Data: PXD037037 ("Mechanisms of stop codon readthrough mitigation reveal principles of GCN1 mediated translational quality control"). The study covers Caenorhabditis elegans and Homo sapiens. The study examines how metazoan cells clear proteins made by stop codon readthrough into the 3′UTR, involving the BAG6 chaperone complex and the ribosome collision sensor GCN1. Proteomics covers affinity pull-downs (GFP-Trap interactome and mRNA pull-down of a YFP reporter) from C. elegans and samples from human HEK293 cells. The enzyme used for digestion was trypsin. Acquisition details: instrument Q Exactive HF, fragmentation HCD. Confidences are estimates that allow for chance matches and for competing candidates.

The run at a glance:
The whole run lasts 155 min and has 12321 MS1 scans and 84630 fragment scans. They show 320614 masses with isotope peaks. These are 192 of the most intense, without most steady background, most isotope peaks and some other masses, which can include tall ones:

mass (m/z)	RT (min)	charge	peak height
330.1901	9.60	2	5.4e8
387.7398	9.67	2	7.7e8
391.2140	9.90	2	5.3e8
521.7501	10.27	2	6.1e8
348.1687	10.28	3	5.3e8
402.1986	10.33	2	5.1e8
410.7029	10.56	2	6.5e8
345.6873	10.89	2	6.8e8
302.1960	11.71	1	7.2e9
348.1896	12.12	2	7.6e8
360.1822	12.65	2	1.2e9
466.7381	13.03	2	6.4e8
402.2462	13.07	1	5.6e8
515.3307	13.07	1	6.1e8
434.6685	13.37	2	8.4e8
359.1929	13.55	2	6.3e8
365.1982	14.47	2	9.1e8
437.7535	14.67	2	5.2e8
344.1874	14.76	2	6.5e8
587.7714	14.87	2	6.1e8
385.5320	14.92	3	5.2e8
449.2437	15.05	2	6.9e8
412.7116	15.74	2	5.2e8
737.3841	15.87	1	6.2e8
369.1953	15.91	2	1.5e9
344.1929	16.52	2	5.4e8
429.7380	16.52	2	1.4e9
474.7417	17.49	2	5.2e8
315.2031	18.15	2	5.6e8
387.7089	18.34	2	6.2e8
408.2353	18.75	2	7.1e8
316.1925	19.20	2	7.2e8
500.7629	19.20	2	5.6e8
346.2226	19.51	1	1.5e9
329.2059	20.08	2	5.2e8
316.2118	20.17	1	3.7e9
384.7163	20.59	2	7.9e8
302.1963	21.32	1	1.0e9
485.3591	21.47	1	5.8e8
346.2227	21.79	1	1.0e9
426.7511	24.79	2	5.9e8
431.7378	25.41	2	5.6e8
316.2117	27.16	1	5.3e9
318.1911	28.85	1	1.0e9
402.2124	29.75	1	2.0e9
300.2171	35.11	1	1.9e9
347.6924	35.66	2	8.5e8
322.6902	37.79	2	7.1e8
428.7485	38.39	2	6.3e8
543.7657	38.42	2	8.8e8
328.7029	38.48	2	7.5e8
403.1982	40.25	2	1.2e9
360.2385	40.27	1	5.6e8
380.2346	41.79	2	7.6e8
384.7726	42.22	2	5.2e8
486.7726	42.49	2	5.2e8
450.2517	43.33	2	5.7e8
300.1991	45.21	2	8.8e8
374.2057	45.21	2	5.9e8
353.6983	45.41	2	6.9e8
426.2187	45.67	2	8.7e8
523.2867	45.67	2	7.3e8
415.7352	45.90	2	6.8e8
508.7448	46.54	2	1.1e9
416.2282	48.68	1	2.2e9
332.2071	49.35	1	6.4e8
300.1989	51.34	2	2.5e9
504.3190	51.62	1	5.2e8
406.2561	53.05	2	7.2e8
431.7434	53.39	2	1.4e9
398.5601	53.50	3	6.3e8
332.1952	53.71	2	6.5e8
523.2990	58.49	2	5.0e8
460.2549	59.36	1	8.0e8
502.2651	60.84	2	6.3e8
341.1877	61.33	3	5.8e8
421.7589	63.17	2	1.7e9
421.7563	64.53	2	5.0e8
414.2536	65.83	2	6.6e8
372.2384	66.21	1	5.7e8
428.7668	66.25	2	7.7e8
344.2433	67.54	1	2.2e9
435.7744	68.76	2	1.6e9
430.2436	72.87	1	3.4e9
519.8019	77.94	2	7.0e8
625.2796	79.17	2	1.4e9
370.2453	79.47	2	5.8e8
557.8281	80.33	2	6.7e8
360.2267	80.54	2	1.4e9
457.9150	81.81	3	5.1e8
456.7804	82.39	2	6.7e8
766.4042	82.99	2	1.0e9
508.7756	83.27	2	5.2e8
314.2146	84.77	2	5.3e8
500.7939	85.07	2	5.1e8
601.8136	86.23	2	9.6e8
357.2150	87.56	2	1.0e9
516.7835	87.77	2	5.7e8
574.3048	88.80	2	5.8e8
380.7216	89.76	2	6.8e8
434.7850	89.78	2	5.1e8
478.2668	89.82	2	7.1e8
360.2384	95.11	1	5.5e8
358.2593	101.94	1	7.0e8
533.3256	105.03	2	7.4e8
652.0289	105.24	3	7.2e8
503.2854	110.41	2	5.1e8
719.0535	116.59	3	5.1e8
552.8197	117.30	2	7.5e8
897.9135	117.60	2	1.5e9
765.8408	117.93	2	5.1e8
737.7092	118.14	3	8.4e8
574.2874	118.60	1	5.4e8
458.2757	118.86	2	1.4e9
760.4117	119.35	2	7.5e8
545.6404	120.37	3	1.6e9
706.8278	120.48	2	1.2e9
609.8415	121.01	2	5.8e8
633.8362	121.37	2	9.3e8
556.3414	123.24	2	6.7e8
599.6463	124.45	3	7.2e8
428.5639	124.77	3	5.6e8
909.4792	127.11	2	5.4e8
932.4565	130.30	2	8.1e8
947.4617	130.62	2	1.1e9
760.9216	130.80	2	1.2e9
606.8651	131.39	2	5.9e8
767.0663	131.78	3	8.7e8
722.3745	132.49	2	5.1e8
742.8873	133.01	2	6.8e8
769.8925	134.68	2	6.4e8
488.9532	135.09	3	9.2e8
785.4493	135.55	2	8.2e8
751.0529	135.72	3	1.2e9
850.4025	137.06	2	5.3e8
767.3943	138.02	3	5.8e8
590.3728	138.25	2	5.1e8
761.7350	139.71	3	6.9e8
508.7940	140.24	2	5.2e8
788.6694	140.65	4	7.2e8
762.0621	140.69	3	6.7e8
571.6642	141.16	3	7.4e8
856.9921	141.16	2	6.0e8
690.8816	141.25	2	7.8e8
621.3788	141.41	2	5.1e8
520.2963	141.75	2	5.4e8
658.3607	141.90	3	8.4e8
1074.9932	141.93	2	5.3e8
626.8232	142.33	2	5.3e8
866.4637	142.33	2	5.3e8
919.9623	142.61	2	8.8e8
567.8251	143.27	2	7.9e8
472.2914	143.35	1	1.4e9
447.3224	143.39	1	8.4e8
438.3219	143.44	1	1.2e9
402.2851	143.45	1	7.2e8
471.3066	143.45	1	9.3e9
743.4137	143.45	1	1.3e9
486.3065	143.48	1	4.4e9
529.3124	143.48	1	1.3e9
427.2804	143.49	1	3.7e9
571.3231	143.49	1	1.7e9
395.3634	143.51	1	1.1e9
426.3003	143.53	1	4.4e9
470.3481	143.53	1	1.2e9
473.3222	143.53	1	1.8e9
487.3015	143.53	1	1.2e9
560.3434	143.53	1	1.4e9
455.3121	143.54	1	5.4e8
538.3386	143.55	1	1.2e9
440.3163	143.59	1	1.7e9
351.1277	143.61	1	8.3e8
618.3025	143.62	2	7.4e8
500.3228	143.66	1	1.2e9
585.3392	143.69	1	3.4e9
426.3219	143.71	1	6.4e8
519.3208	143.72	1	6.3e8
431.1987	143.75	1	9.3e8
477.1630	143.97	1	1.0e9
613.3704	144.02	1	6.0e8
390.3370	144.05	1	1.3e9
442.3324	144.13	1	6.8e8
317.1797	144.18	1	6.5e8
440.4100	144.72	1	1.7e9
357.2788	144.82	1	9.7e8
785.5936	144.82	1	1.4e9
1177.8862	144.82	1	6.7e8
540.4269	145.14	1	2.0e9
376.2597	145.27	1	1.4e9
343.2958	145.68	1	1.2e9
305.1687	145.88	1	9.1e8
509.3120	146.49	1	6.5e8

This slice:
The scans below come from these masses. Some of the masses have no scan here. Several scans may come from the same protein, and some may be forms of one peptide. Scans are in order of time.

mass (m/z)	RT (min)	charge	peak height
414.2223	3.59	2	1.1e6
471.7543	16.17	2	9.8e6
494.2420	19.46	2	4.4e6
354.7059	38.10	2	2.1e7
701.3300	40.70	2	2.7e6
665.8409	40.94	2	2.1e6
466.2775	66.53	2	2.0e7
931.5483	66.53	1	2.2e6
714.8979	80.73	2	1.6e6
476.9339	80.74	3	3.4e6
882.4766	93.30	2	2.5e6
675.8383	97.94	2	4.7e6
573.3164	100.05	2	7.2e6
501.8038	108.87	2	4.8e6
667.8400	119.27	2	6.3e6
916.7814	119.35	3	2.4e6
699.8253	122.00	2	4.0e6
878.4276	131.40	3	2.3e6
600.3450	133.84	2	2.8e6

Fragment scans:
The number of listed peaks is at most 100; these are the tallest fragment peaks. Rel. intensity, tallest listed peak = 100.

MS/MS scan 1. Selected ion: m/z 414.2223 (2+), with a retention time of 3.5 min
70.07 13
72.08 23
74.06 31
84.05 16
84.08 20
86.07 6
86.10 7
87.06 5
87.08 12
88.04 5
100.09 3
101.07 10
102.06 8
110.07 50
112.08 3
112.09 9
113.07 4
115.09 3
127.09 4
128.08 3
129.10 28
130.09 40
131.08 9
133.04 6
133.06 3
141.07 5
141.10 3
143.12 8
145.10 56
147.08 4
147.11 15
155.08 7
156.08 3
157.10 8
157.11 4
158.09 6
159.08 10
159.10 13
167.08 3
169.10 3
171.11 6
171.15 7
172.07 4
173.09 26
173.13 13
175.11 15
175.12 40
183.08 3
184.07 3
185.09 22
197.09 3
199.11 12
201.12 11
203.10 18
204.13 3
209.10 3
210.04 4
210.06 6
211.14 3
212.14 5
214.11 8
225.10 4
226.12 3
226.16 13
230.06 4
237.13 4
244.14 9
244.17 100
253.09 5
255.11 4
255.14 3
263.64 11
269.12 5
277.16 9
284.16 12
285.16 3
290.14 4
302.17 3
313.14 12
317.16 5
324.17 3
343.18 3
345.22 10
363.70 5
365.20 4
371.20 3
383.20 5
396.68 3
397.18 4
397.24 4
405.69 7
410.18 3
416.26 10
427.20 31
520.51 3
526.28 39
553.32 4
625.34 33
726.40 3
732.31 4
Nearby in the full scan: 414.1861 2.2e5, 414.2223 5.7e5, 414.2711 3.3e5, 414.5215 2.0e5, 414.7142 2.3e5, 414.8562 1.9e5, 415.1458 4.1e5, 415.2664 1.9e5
Leading candidate: TTVVHDR
Match probability: 99%
Peak annotations:
imm(V)	72.08
a1	74.06
imm(D)	88.04
imm(H)	110.07
imm(R-NH3)	112.09
y1-H2O	157.11
y1-NH3	158.09
a2	175.11
y1	175.12
b2-H2O	185.09
b2	203.10
y4++	263.64
b3-H2O	284.16
y2	290.14
b3	302.17
y6++	363.70
y3-NH3	410.18
y3	427.20
y4	526.28
y5	625.34
y6	726.40

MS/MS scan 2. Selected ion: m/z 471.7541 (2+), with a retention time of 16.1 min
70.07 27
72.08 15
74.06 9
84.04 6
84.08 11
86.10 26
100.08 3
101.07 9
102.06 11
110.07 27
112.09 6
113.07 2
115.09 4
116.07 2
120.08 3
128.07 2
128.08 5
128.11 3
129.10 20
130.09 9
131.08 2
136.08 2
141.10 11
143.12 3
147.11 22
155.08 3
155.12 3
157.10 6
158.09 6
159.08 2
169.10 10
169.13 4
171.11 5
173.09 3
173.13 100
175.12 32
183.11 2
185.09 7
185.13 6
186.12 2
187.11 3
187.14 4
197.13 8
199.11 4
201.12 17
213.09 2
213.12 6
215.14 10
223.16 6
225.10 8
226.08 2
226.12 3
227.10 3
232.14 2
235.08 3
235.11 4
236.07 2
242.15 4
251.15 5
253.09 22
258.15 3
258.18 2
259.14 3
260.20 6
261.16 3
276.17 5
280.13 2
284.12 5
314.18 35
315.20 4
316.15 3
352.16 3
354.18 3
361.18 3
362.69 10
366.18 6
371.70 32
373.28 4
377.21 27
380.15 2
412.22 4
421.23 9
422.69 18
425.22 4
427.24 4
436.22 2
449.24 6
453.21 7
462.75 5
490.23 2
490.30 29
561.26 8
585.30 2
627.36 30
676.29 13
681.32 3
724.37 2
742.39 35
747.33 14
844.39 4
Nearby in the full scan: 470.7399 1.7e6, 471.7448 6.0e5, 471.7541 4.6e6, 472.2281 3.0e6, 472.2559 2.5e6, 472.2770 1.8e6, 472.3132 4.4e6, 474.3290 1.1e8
Leading candidate: TVDHITTR
Match probability: 99%
Peak annotations:
imm(V)	72.08
a1	74.06
imm(L/I)	86.10
imm(H)	110.07
imm(R-NH3)	112.09
y1-NH3	158.09
a2	173.13
y1	175.12
b2-H2O	183.11
int IT-CO	187.14
int IT-H2O	197.13
b2	201.12
int IT	215.14
int HI-CO	223.16
int DH-CO	225.10
int HI	251.15
int DH	253.09
y2-NH3	259.14
y2	276.17
y5++	314.18
b3	316.15
int VDH	352.16
y6-H2O++	362.69
int DHI	366.18
y6++	371.70
y3	377.21
y7-H2O++	412.22
y7++	421.23
a4	425.22
b4	453.21
p-H2O++	462.75
y4	490.30
y5	627.36
y6-H2O	724.37
y6	742.39

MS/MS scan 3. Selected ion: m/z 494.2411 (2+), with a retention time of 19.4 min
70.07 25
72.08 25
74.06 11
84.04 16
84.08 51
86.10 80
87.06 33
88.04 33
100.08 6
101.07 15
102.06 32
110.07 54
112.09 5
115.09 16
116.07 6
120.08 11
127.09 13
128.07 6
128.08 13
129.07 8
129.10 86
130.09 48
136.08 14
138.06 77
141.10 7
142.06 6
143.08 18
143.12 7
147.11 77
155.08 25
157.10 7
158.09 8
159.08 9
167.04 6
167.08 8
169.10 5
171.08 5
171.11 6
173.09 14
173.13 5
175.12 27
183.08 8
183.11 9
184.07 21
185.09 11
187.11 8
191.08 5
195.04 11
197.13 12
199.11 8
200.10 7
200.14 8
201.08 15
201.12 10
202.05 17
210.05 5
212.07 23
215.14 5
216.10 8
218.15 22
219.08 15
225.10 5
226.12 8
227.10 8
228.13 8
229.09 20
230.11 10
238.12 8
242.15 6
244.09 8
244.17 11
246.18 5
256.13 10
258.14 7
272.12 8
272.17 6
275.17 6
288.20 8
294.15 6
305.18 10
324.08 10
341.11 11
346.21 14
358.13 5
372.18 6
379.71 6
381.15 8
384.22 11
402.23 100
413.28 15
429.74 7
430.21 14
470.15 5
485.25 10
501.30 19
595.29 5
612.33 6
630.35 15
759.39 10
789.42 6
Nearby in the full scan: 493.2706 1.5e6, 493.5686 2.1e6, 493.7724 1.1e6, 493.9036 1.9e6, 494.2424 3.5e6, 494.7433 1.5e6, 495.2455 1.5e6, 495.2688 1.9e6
Leading candidate: NNEEVPSAK
Match probability: 99%
Peak annotations:
imm(P)	70.07
imm(V)	72.08
imm(E-H2O)	84.04
imm(K-NH3)	84.08
a1	87.06
imm(E)	102.06
y1-H2O	129.10
y1-NH3	130.09
y1	147.11
y2-H2O	200.14
y2-NH3	201.12
b2-NH3	212.07
y2	218.15
b2	229.09
int PSA-H2O	238.12
y5-H2O++	242.15
int PSA	256.13
y3	305.18
b3-NH3	341.11
b3	358.13
y4-H2O	384.22
y4	402.23
b4-NH3	470.15
y5	501.30
y6-H2O	612.33
y6	630.35
y7	759.39

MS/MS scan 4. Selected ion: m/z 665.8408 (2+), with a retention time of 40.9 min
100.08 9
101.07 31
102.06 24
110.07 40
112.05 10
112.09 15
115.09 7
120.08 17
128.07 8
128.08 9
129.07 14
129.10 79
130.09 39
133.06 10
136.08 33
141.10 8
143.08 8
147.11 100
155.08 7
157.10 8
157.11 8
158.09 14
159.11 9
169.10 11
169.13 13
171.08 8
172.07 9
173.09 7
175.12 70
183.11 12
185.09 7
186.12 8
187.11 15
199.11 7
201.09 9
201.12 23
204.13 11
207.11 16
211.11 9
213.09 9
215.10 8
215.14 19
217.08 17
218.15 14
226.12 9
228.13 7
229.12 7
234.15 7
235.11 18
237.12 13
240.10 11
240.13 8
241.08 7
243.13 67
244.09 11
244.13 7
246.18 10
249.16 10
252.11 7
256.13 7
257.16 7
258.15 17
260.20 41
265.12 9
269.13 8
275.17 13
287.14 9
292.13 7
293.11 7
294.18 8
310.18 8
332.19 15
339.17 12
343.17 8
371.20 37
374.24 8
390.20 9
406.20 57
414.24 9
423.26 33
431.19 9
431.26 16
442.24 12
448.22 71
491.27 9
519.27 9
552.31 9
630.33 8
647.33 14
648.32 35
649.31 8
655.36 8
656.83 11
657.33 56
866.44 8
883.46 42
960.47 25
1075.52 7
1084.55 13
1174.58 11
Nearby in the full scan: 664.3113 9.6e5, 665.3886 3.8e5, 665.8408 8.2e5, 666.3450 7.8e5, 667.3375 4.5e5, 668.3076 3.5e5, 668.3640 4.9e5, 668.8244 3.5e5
Leading candidate: RVDAVNIDGSER
Match probability: 99%
Peak annotations:
imm(E)	102.06
imm(R-NH3)	112.09
y1-H2O	157.11
y1-NH3	158.09
y1	175.12
y2-NH3	287.14
b3	371.20
y4-NH3	431.19
b4	442.24
y4	448.22
b6	655.36
p-H2O++	656.83
p-NH3++	657.33
b8-NH3	866.44
b8	883.46
y9	960.47
y10	1075.52
y11	1174.58

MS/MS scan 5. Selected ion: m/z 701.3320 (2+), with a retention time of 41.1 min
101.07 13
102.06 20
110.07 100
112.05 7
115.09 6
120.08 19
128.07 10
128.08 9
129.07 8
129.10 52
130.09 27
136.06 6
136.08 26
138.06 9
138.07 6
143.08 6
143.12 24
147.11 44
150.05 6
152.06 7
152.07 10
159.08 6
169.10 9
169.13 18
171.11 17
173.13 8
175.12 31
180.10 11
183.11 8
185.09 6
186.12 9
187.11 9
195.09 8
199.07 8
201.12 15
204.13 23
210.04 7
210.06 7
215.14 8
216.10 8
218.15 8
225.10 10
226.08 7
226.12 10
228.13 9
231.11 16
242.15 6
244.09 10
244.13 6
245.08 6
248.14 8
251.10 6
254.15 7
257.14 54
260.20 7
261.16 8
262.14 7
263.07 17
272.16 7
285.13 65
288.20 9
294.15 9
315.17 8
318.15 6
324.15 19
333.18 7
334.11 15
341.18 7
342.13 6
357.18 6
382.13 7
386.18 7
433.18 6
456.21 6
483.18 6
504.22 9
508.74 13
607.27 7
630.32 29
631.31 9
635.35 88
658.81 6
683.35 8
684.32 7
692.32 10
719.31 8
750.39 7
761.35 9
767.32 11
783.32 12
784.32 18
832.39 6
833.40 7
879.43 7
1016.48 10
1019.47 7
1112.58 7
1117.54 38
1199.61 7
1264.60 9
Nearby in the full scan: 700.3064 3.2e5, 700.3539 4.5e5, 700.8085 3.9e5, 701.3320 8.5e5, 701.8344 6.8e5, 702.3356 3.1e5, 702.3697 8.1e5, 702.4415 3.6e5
Leading candidate: HFTHEDPLYSR
Match probability: 99%
Peak annotations:
imm(E)	102.06
imm(H)	110.07
imm(F)	120.08
imm(Y)	136.08
y1	175.12
a2	257.14
b2	285.13
int EDP	342.13
b3	386.18
int THED	483.18
y8++	508.74
y5	635.35
p-H2O++	692.32
y6	750.39
b6	767.32
y7	879.43
y8	1016.48
y9	1117.54
y10	1264.60
Probable co-eluting peptide: AVM(ox)DALGSAM(ox)C(cam)NK (2+, m/z 700.31): y1 147.11, b2 171.11, y2 261.16, b3 318.15, b4 433.18, b5 504.22, b8 761.35, y7 783.32, b9 832.39

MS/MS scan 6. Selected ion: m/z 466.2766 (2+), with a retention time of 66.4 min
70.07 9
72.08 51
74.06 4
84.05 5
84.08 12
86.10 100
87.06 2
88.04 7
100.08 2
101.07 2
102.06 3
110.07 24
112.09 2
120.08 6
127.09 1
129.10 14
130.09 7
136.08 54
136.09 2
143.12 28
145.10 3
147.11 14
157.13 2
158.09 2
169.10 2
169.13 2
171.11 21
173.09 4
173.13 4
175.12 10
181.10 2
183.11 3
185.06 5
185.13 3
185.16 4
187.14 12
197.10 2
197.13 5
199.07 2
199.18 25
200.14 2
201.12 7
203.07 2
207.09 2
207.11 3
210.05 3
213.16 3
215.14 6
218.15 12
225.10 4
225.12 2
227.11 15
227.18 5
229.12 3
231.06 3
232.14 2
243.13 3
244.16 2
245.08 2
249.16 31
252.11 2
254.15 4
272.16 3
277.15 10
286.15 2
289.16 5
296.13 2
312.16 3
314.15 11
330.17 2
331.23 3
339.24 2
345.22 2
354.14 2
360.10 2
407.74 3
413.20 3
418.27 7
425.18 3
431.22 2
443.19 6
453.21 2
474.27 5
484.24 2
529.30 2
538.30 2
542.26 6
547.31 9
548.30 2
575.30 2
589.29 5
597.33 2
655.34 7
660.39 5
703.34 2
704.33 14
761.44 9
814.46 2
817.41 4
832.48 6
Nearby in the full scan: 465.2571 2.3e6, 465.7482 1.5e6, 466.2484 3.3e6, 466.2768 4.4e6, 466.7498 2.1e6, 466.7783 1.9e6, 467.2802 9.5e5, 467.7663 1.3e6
Leading candidate: VATIESLAK
Match probability: 99%
Peak annotations:
imm(V)	72.08
imm(T)	74.06
imm(E-H2O)	84.05
imm(K-NH3)	84.08
imm(L/I)	86.10
imm(E)	102.06
y1-H2O	129.10
y1-NH3	130.09
a2	143.12
int AT-CO	145.10
y1	147.11
int LA-CO	157.13
b2	171.11
int AT	173.09
int LA	185.13
int TI-CO	187.14
int TI-H2O	197.13
y2-H2O	200.14
y2-NH3	201.12
int TI	215.14
y2	218.15
int IE-H2O	225.12
int IE	243.13
a3	244.16
b3-H2O	254.15
b3	272.16
int IES-H2O	312.16
int IES	330.17
y3	331.23
y8-H2O++	407.74
y4	418.27
int TIES	431.22
y5-H2O	529.30
y5	547.31
y6	660.39
y7	761.44
y8-H2O	814.46
y8	832.48
Probable co-eluting peptide: LLDDEIGR (2+, m/z 465.75): y1 175.12, b2 227.18, y2 232.14, y3 345.22, y4 474.27, y5 589.29, y6 704.33, y7 817.41

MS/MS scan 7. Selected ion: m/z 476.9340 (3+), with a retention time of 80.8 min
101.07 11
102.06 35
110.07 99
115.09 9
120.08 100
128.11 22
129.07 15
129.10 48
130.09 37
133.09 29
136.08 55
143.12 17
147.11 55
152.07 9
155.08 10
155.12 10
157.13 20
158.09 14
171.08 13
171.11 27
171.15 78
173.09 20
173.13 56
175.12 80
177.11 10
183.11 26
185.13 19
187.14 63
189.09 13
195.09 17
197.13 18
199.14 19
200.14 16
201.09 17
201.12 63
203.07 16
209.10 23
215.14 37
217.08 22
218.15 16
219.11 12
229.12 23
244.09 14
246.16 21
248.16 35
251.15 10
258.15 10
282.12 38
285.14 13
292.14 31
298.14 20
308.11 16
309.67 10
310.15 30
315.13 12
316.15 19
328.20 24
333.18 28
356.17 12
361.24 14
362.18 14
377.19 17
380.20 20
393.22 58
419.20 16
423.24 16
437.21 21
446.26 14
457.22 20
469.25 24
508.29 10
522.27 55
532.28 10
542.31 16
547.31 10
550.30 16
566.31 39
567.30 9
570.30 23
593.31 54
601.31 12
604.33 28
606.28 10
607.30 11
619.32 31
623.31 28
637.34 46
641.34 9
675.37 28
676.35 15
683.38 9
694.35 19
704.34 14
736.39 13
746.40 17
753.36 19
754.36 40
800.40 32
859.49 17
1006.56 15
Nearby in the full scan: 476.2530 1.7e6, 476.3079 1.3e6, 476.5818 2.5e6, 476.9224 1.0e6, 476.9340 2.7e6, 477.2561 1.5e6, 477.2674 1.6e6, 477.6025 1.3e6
Leading candidate: ITAHFIAAGGEITK
Match probability: 99%
Peak annotations:
imm(E)	102.06
imm(H)	110.07
imm(F)	120.08
y1-H2O	129.10
y1-NH3	130.09
y1	147.11
a2	187.14
b2-H2O	197.13
b2	215.14
int GGE	244.09
y2	248.16
int TAH-H2O	292.14
int TAH	310.15
int AGGE	315.13
int AHF	356.17
y3	361.24
b4	423.24
int TAHF	457.22
int AHFI	469.25
a5	542.31
y5	547.31
b5	570.30
y6	604.33
y7	675.37
b6	683.38
y8	746.40
y9	859.49
y10	1006.56

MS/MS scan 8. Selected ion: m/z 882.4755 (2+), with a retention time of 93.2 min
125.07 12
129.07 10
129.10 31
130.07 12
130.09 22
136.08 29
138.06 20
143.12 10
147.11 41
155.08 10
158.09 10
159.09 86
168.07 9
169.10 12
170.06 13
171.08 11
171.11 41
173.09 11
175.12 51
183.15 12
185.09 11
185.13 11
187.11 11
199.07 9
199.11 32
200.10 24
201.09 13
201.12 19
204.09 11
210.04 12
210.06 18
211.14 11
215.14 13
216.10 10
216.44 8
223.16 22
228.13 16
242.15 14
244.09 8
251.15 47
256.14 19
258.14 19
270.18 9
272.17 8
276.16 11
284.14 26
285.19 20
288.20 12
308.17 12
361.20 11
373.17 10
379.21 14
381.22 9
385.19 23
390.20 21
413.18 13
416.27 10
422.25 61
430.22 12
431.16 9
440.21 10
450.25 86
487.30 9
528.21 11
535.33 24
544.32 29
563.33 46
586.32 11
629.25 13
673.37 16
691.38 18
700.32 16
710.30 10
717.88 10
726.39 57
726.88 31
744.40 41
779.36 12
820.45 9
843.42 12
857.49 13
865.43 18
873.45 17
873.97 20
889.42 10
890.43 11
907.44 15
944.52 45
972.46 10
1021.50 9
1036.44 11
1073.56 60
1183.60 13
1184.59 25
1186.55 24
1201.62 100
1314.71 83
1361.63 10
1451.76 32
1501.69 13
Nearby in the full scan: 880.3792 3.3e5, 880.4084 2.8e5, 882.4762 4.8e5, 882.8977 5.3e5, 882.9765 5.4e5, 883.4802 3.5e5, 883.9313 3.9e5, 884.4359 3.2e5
Leading candidate: not identified

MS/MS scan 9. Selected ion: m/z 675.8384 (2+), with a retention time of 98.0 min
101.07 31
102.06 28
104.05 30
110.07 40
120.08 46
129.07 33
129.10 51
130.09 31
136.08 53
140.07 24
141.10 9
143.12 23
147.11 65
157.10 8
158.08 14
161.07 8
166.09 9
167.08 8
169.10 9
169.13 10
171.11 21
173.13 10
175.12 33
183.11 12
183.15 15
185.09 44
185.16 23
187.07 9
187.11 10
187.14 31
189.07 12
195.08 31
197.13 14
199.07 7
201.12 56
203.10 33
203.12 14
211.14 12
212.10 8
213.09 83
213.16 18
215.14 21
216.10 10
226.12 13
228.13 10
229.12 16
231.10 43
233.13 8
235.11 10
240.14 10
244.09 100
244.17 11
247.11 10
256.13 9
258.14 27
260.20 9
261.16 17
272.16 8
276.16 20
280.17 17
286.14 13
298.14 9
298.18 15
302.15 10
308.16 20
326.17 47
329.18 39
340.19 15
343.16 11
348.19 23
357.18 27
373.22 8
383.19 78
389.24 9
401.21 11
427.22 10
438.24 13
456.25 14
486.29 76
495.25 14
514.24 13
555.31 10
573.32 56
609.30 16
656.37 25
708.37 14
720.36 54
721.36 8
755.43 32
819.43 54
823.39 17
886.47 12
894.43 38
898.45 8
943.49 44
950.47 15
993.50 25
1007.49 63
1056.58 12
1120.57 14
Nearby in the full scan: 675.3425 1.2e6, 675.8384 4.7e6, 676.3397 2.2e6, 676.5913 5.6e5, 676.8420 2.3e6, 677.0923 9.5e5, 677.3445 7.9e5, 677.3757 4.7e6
Leading candidate: ETLGMVM(ox)SPLEK
Match probability: 99%
Peak annotations:
a1	102.06
imm(M)	104.05
y1-H2O	129.10
y1-NH3	130.09
y1	147.11
a2	203.10
b2-H2O	213.09
b2	231.10
y2-H2O	258.14
int TLG	272.16
y2	276.16
int SPL-H2O	280.17
int SPL	298.18
int LGM	302.15
b3-H2O	326.17
b4-H2O	383.19
y3	389.24
b4	401.21
int SPLE	427.22
y4	486.29
b5-H2O	514.24
y5-H2O	555.31
y5	573.32
y6-CH4SO	656.37
y6	720.36
y7-CH4SO	755.43
y7	819.43
y8-CH4SO	886.47
y9-CH4SO	943.49
y8	950.47
y9	1007.49
y10-CH4SO	1056.58
y10	1120.57

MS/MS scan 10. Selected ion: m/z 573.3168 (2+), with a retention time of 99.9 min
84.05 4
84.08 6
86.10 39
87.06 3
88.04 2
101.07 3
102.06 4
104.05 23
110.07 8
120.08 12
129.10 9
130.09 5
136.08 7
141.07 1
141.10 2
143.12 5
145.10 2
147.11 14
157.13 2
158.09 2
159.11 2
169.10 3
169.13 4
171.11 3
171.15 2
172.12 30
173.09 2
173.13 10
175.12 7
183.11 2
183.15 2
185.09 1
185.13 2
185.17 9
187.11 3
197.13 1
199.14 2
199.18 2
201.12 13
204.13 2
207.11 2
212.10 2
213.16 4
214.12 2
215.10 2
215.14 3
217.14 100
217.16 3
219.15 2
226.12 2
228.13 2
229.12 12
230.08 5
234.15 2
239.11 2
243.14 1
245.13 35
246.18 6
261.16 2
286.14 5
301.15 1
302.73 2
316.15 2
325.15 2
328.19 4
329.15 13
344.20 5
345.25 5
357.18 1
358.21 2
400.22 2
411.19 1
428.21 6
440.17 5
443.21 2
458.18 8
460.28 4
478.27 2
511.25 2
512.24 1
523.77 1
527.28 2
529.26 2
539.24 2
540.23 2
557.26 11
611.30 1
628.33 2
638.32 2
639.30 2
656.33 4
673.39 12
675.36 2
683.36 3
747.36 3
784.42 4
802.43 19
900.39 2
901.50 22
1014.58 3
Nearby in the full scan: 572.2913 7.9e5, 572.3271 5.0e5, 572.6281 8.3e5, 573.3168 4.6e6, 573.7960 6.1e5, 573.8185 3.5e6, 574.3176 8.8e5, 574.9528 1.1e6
Leading candidate: MLVEVNDVVK
Match probability: 99%
Peak annotations:
imm(E-H2O)	84.05
imm(K-NH3)	84.08
imm(L/I)	86.10
imm(N)	87.06
imm(D)	88.04
imm(E)	102.06
imm(M)	104.05
y1-H2O	129.10
y1-NH3	130.09
y1	147.11
int VV-CO	171.15
int LV-CO	185.17
int DV-CO	187.11
int VV	199.14
int VE-CO	201.12
int LV	213.16
int VN	214.12
int DV	215.10
a2	217.14
int VE	229.12
int ND	230.08
b2	245.13
y2	246.18
int VEV	328.19
int VND	329.15
b3	344.20
y3	345.25
int VNDV	428.21
int EVND	458.18
y4	460.28
y6	673.39
y7-H2O	784.42
y7	802.43
y8	901.50
y9	1014.58

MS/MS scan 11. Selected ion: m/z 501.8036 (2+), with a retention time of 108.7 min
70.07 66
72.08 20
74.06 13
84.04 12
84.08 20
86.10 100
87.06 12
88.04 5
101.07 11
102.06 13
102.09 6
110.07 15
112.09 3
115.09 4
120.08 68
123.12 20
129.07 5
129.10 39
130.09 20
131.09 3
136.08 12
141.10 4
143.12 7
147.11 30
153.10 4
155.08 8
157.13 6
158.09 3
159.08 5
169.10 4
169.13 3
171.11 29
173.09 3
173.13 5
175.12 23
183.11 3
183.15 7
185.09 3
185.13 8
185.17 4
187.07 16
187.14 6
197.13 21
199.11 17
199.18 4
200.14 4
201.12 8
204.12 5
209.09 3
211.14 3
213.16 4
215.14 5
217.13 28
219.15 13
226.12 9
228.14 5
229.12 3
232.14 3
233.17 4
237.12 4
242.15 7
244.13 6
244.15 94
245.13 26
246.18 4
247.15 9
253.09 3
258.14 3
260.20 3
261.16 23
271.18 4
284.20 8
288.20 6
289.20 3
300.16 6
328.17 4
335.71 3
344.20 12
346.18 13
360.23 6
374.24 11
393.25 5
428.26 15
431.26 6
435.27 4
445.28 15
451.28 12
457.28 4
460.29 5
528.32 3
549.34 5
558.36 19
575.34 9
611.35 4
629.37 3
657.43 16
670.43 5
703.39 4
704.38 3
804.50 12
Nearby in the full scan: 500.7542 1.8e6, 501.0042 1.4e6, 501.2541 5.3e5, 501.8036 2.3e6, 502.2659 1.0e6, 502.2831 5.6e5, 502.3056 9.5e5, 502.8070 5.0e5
Leading candidate: TPFVIALNK
Match probability: 99%
Peak annotations:
imm(P)	70.07
imm(V)	72.08
a1	74.06
imm(K-NH3)	84.08
imm(L/I)	86.10
imm(N)	87.06
imm(F)	120.08
y1-H2O	129.10
y1-NH3	130.09
y1	147.11
int IA-CO	157.13
a2	171.11
int IA	185.13
int VI-CO	185.17
b2	199.11
int LN-CO	200.14
int VI	213.16
int PF-CO	217.13
int FV-CO	219.15
int LN	228.14
y2-NH3	244.13
int PF	245.13
int FV	247.15
y2	261.16
int VIA	284.20
b3-H2O	328.17
int PFV	344.20
b3	346.18
int FVI	360.23
y3	374.24
int FVIA	431.26
y8++	451.28
int PFVI	457.28
int PFVIA	528.32
y5	558.36
b6-H2O	611.35
b6	629.37
y6	657.43
y7	804.50

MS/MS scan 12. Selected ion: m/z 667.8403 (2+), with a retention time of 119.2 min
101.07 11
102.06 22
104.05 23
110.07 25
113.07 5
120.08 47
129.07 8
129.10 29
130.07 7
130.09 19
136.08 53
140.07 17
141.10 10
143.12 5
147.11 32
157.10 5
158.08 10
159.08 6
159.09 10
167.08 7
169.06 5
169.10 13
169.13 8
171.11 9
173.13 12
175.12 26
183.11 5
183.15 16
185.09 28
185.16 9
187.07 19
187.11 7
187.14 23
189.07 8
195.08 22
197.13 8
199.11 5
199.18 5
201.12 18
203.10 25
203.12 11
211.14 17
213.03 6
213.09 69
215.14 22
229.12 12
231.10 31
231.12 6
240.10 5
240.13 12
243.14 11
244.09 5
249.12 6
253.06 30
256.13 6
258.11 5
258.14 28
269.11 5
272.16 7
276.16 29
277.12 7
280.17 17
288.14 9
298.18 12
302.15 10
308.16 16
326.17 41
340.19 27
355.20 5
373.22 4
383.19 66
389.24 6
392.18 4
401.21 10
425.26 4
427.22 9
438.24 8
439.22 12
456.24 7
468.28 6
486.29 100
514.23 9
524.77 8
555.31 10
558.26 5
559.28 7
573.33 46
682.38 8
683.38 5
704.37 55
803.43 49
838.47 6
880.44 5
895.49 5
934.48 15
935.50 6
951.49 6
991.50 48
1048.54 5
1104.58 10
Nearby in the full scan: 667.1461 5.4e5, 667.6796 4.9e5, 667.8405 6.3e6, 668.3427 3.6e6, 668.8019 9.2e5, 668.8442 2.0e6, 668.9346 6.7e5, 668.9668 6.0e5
Compared with scan 9, the neutral mass is about 16.00 Da lighter. Shared peaks include scan 9's b2, y1, y2, y3, y4 and y5. Moved by the same mass: scan 9's y6 to 704.37, y7 to 803.43, y8 to 934.48, y9 to 991.50, y10 to 1104.58.
Leading candidate: ETLGMVMSPLEK
Match probability: 99%
Peak annotations:
a1	102.06
imm(M)	104.05
y1-H2O	129.10
y1-NH3	130.09
int LG-CO	143.12
y1	147.11
int SP-CO	157.10
int SP-H2O	167.08
int LG	171.11
int PL-CO	183.15
int SP	185.09
int TL-CO	187.14
int GM	189.07
int TL-H2O	197.13
a2	203.10
int MV-CO	203.12
int PL	211.14
b2-H2O	213.09
int TL	215.14
b2	231.10
int MV	231.12
int LE	243.14
y2-H2O	258.14
int TLG	272.16
y2	276.16
int SPL-H2O	280.17
int SPL	298.18
int LGM	302.15
b3-H2O	326.17
int PLE	340.19
b4-H2O	383.19
y3	389.24
int SPLE	427.22
y4-H2O	468.28
y4	486.29
b5-H2O	514.23
y5-H2O	555.31
y5	573.33
y6	704.37
y7	803.43
y8	934.48
y9	991.50
y10	1104.58

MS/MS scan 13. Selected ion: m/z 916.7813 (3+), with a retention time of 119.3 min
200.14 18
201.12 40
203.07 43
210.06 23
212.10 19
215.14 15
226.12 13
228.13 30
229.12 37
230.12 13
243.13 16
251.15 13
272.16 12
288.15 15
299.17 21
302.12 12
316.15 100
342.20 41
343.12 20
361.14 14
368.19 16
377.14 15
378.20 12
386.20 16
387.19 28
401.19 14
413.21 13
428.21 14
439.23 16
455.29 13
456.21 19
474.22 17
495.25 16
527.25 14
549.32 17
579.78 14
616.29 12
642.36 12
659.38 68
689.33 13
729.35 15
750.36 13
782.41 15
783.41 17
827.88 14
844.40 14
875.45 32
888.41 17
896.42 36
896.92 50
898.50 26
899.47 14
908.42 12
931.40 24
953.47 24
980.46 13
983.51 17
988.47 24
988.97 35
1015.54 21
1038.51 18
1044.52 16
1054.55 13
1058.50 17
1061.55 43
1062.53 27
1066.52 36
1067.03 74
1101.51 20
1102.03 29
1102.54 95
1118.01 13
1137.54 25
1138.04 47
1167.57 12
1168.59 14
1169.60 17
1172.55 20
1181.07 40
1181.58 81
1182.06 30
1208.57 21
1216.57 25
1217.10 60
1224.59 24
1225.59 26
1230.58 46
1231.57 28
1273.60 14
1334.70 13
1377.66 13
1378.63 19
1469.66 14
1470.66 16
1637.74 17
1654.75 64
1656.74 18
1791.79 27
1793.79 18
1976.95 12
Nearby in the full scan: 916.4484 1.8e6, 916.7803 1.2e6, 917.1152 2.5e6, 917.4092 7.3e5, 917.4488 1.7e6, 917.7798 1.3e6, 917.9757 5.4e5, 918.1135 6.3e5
Leading candidate: SDIASAAGVALHGQNMYWTDNRLEK via the M+1 peak
Match probability: 99%
Peak annotations:
b2	203.07
int AGV	228.13
int IAS	272.16
a3	288.15
int AAGV	299.17
b3	316.15
b4	387.19
b5-H2O	456.21
b5	474.22
b6-H2O	527.25
b7	616.29
y5-NH3	642.36
y5	659.38
y13++	827.88
y7	875.45
y14++	896.42
y14++ isotope	896.92
y16++	988.47
y16++ isotope	988.97
y8-NH3	1044.52
y8	1061.55
y18++	1066.52
y19++	1102.03
y19++ isotope	1102.54
y20++	1137.54
y20++ isotope	1138.04
y21-NH3++	1172.55
y21++	1181.07
y21++ isotope	1181.58
y22++	1216.57
y9	1224.59
y9 isotope	1225.59
y11	1469.66
y11 isotope	1470.66
y13-NH3	1637.74
y13	1654.75
y14	1791.79

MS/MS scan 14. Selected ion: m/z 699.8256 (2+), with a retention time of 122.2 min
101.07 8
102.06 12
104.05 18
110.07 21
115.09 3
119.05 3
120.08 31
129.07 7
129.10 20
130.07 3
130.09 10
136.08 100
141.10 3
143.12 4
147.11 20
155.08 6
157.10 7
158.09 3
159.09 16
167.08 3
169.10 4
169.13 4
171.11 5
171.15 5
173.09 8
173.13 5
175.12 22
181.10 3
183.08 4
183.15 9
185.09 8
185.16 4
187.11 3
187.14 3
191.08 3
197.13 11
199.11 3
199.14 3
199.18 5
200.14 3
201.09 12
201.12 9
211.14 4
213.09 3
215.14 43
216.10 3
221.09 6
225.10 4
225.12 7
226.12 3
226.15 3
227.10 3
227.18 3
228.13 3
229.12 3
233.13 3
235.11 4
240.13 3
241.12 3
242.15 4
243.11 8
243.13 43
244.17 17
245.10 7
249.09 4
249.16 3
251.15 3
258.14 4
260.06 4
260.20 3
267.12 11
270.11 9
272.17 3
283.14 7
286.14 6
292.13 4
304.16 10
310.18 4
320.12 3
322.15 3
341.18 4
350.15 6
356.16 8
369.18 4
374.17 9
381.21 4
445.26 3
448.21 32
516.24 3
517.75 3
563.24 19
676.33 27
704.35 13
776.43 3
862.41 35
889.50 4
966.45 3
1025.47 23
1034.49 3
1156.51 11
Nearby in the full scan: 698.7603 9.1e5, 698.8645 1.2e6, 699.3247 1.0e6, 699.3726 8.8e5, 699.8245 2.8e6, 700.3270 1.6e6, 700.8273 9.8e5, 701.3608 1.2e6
Leading candidate: ELMYWIDGSER
Match probability: 99%
Peak annotations:
a1	102.06
imm(M)	104.05
imm(Y)	136.08
y1-NH3	158.09
imm(W)	159.09
y1	175.12
int ID-CO	201.12
a2	215.14
b2-H2O	225.12
int ID	229.12
b2	243.13
int IDG	286.14
y2	304.16
int YW-CO	322.15
int YW	350.15
b3-H2O	356.16
b3	374.17
y4	448.21
y5	563.24
y6	676.33
y7	862.41
y8	1025.47
y9	1156.51

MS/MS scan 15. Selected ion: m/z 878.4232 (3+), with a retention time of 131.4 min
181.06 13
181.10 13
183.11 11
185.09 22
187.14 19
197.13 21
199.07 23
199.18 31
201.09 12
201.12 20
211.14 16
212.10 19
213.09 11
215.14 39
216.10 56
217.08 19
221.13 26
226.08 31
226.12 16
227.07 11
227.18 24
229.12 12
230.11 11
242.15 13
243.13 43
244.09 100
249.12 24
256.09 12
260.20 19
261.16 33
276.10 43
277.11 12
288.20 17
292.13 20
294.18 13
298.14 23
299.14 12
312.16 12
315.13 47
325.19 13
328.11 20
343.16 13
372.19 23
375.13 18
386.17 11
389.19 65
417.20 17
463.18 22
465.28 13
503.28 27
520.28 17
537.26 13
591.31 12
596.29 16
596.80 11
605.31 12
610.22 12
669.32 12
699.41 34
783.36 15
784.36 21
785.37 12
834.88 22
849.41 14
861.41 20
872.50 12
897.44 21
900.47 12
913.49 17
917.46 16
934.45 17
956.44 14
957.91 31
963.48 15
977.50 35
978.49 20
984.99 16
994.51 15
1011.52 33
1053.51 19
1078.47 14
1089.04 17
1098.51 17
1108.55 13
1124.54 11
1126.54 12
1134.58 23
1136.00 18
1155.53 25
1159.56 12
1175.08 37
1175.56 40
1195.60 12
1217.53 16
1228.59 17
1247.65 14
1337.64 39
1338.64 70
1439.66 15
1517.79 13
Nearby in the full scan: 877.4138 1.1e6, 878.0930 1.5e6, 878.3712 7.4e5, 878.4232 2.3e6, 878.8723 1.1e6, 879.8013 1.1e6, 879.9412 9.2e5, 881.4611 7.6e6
Leading candidate: NEAADGSVSFHGN(deam)VISFSNPVLENK
Match probability: 75%
Next best: NEAADGSVSFHGNVISFSNPVLENK via the M+1 peak (confidence 15%)
Either deamidation, or the instrument picked a heavier isotope.
Peak annotations (top candidate):
a2	216.10
b2-H2O	226.08
b2-NH3	227.07
b2	244.09
y2	261.16
b3	315.13
y3-H2O	372.19
b4	386.17
y4	503.28
y6	699.41
y8	900.47
y21++	1124.54
y10	1134.58
y23++	1195.60
y11	1247.65

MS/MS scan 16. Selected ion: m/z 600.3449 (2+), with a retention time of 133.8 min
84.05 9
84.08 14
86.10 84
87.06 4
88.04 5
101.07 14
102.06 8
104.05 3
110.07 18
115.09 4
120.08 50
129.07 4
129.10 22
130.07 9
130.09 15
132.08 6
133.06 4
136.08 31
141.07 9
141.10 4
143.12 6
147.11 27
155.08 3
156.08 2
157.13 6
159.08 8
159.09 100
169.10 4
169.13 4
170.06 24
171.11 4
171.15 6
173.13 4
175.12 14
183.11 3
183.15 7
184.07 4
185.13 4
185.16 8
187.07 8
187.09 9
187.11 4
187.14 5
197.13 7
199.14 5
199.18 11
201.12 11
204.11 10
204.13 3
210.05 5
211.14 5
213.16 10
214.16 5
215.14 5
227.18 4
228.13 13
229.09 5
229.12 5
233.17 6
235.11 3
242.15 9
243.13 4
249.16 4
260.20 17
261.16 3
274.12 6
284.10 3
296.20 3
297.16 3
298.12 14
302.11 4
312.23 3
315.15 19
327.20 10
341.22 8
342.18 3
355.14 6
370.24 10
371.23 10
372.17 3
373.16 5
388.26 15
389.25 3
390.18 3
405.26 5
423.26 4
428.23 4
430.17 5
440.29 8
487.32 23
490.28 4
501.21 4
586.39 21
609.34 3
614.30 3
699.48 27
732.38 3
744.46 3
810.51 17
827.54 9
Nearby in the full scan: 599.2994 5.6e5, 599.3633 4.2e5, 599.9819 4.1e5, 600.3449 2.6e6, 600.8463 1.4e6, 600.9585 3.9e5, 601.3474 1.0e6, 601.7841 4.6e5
Leading candidate: ADWQLVVQLK
Match probability: 99%
Peak annotations:
imm(Q-NH3)	84.05
imm(K-NH3)	84.08
imm(L/I)	86.10
imm(D)	88.04
imm(Q)	101.07
y1-H2O	129.10
y1-NH3	130.09
y1	147.11
a2	159.08
imm(W)	159.09
b2	187.07
y2	260.20
int LVV	312.23
int VVQ	327.20
int QLV	341.22
b3-H2O	355.14
y3-H2O	370.24
y3-NH3	371.23
b3	373.16
y3	388.26
int WQL	428.23
int DWQ	430.17
int QLVV	440.29
y4	487.32
b4	501.21
y5	586.39
b5	614.30
y6	699.48
y7-NH3	810.51
y7	827.54

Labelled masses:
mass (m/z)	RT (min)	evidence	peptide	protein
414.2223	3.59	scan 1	TTVVHDR	lrp-1
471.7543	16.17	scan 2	TVDHITTR	acdh-12
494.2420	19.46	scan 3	NNEEVPSAK	iffb-1
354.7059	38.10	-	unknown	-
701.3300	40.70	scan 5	HFTHEDPLYSR	iffb-1
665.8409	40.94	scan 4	RVDAVNIDGSER	lrp-1
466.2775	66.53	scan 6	VATIESLAK	acdh-12
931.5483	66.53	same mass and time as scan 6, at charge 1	VATIESLAK	acdh-12
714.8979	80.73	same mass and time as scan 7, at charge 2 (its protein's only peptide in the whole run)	ITAHFIAAGGEITK	Activin_recp domain-containing protein (Q6A597) (rests on one peptide)
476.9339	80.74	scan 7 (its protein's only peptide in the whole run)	ITAHFIAAGGEITK	Activin_recp domain-containing protein (Q6A597) (rests on one peptide)
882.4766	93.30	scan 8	unknown	-
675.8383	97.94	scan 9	ETLGMVM(ox)SPLEK	acdh-12
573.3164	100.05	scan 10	MLVEVNDVVK	acdh-12
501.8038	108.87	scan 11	TPFVIALNK	iffb-1
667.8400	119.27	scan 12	ETLGMVMSPLEK	acdh-12
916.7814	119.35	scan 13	SDIASAAGVALHGQNMYWTDNRLEK via the M+1 peak	lrp-1
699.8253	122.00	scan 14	ELMYWIDGSER	lrp-1
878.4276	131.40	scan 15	NEAADGSVSFHGN(deam)VISFSNPVLENK (uncertain)	lrp-1
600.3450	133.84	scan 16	ADWQLVVQLK	iffb-1

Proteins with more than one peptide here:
- Scans 1, 4, 13, 14 and 15: 5 peptides of Low-density lipoprotein receptor-related protein (lrp-1, Q04833). These scans cover residues 2331-2355, 4227-4237, 4399-4417 and 4606-4630 of its 4753 residues.
- Scans 2, 6, 9, 10 and 12: 4 peptides of Very long-chain specific acyl-CoA dehydrogenase, mitochondrial (acdh-12, Q19057). These scans cover residues 69-90, 327-334 and 589-597 of its 613 residues.
- Scans 3, 5, 11 and 16: 4 peptides of Eukaryotic translation initiation factor 5B (iffb-1, G5EGT7). These scans cover residues 602-610, 998-1006, 1029-1039 and 1059-1068 of its 1074 residues.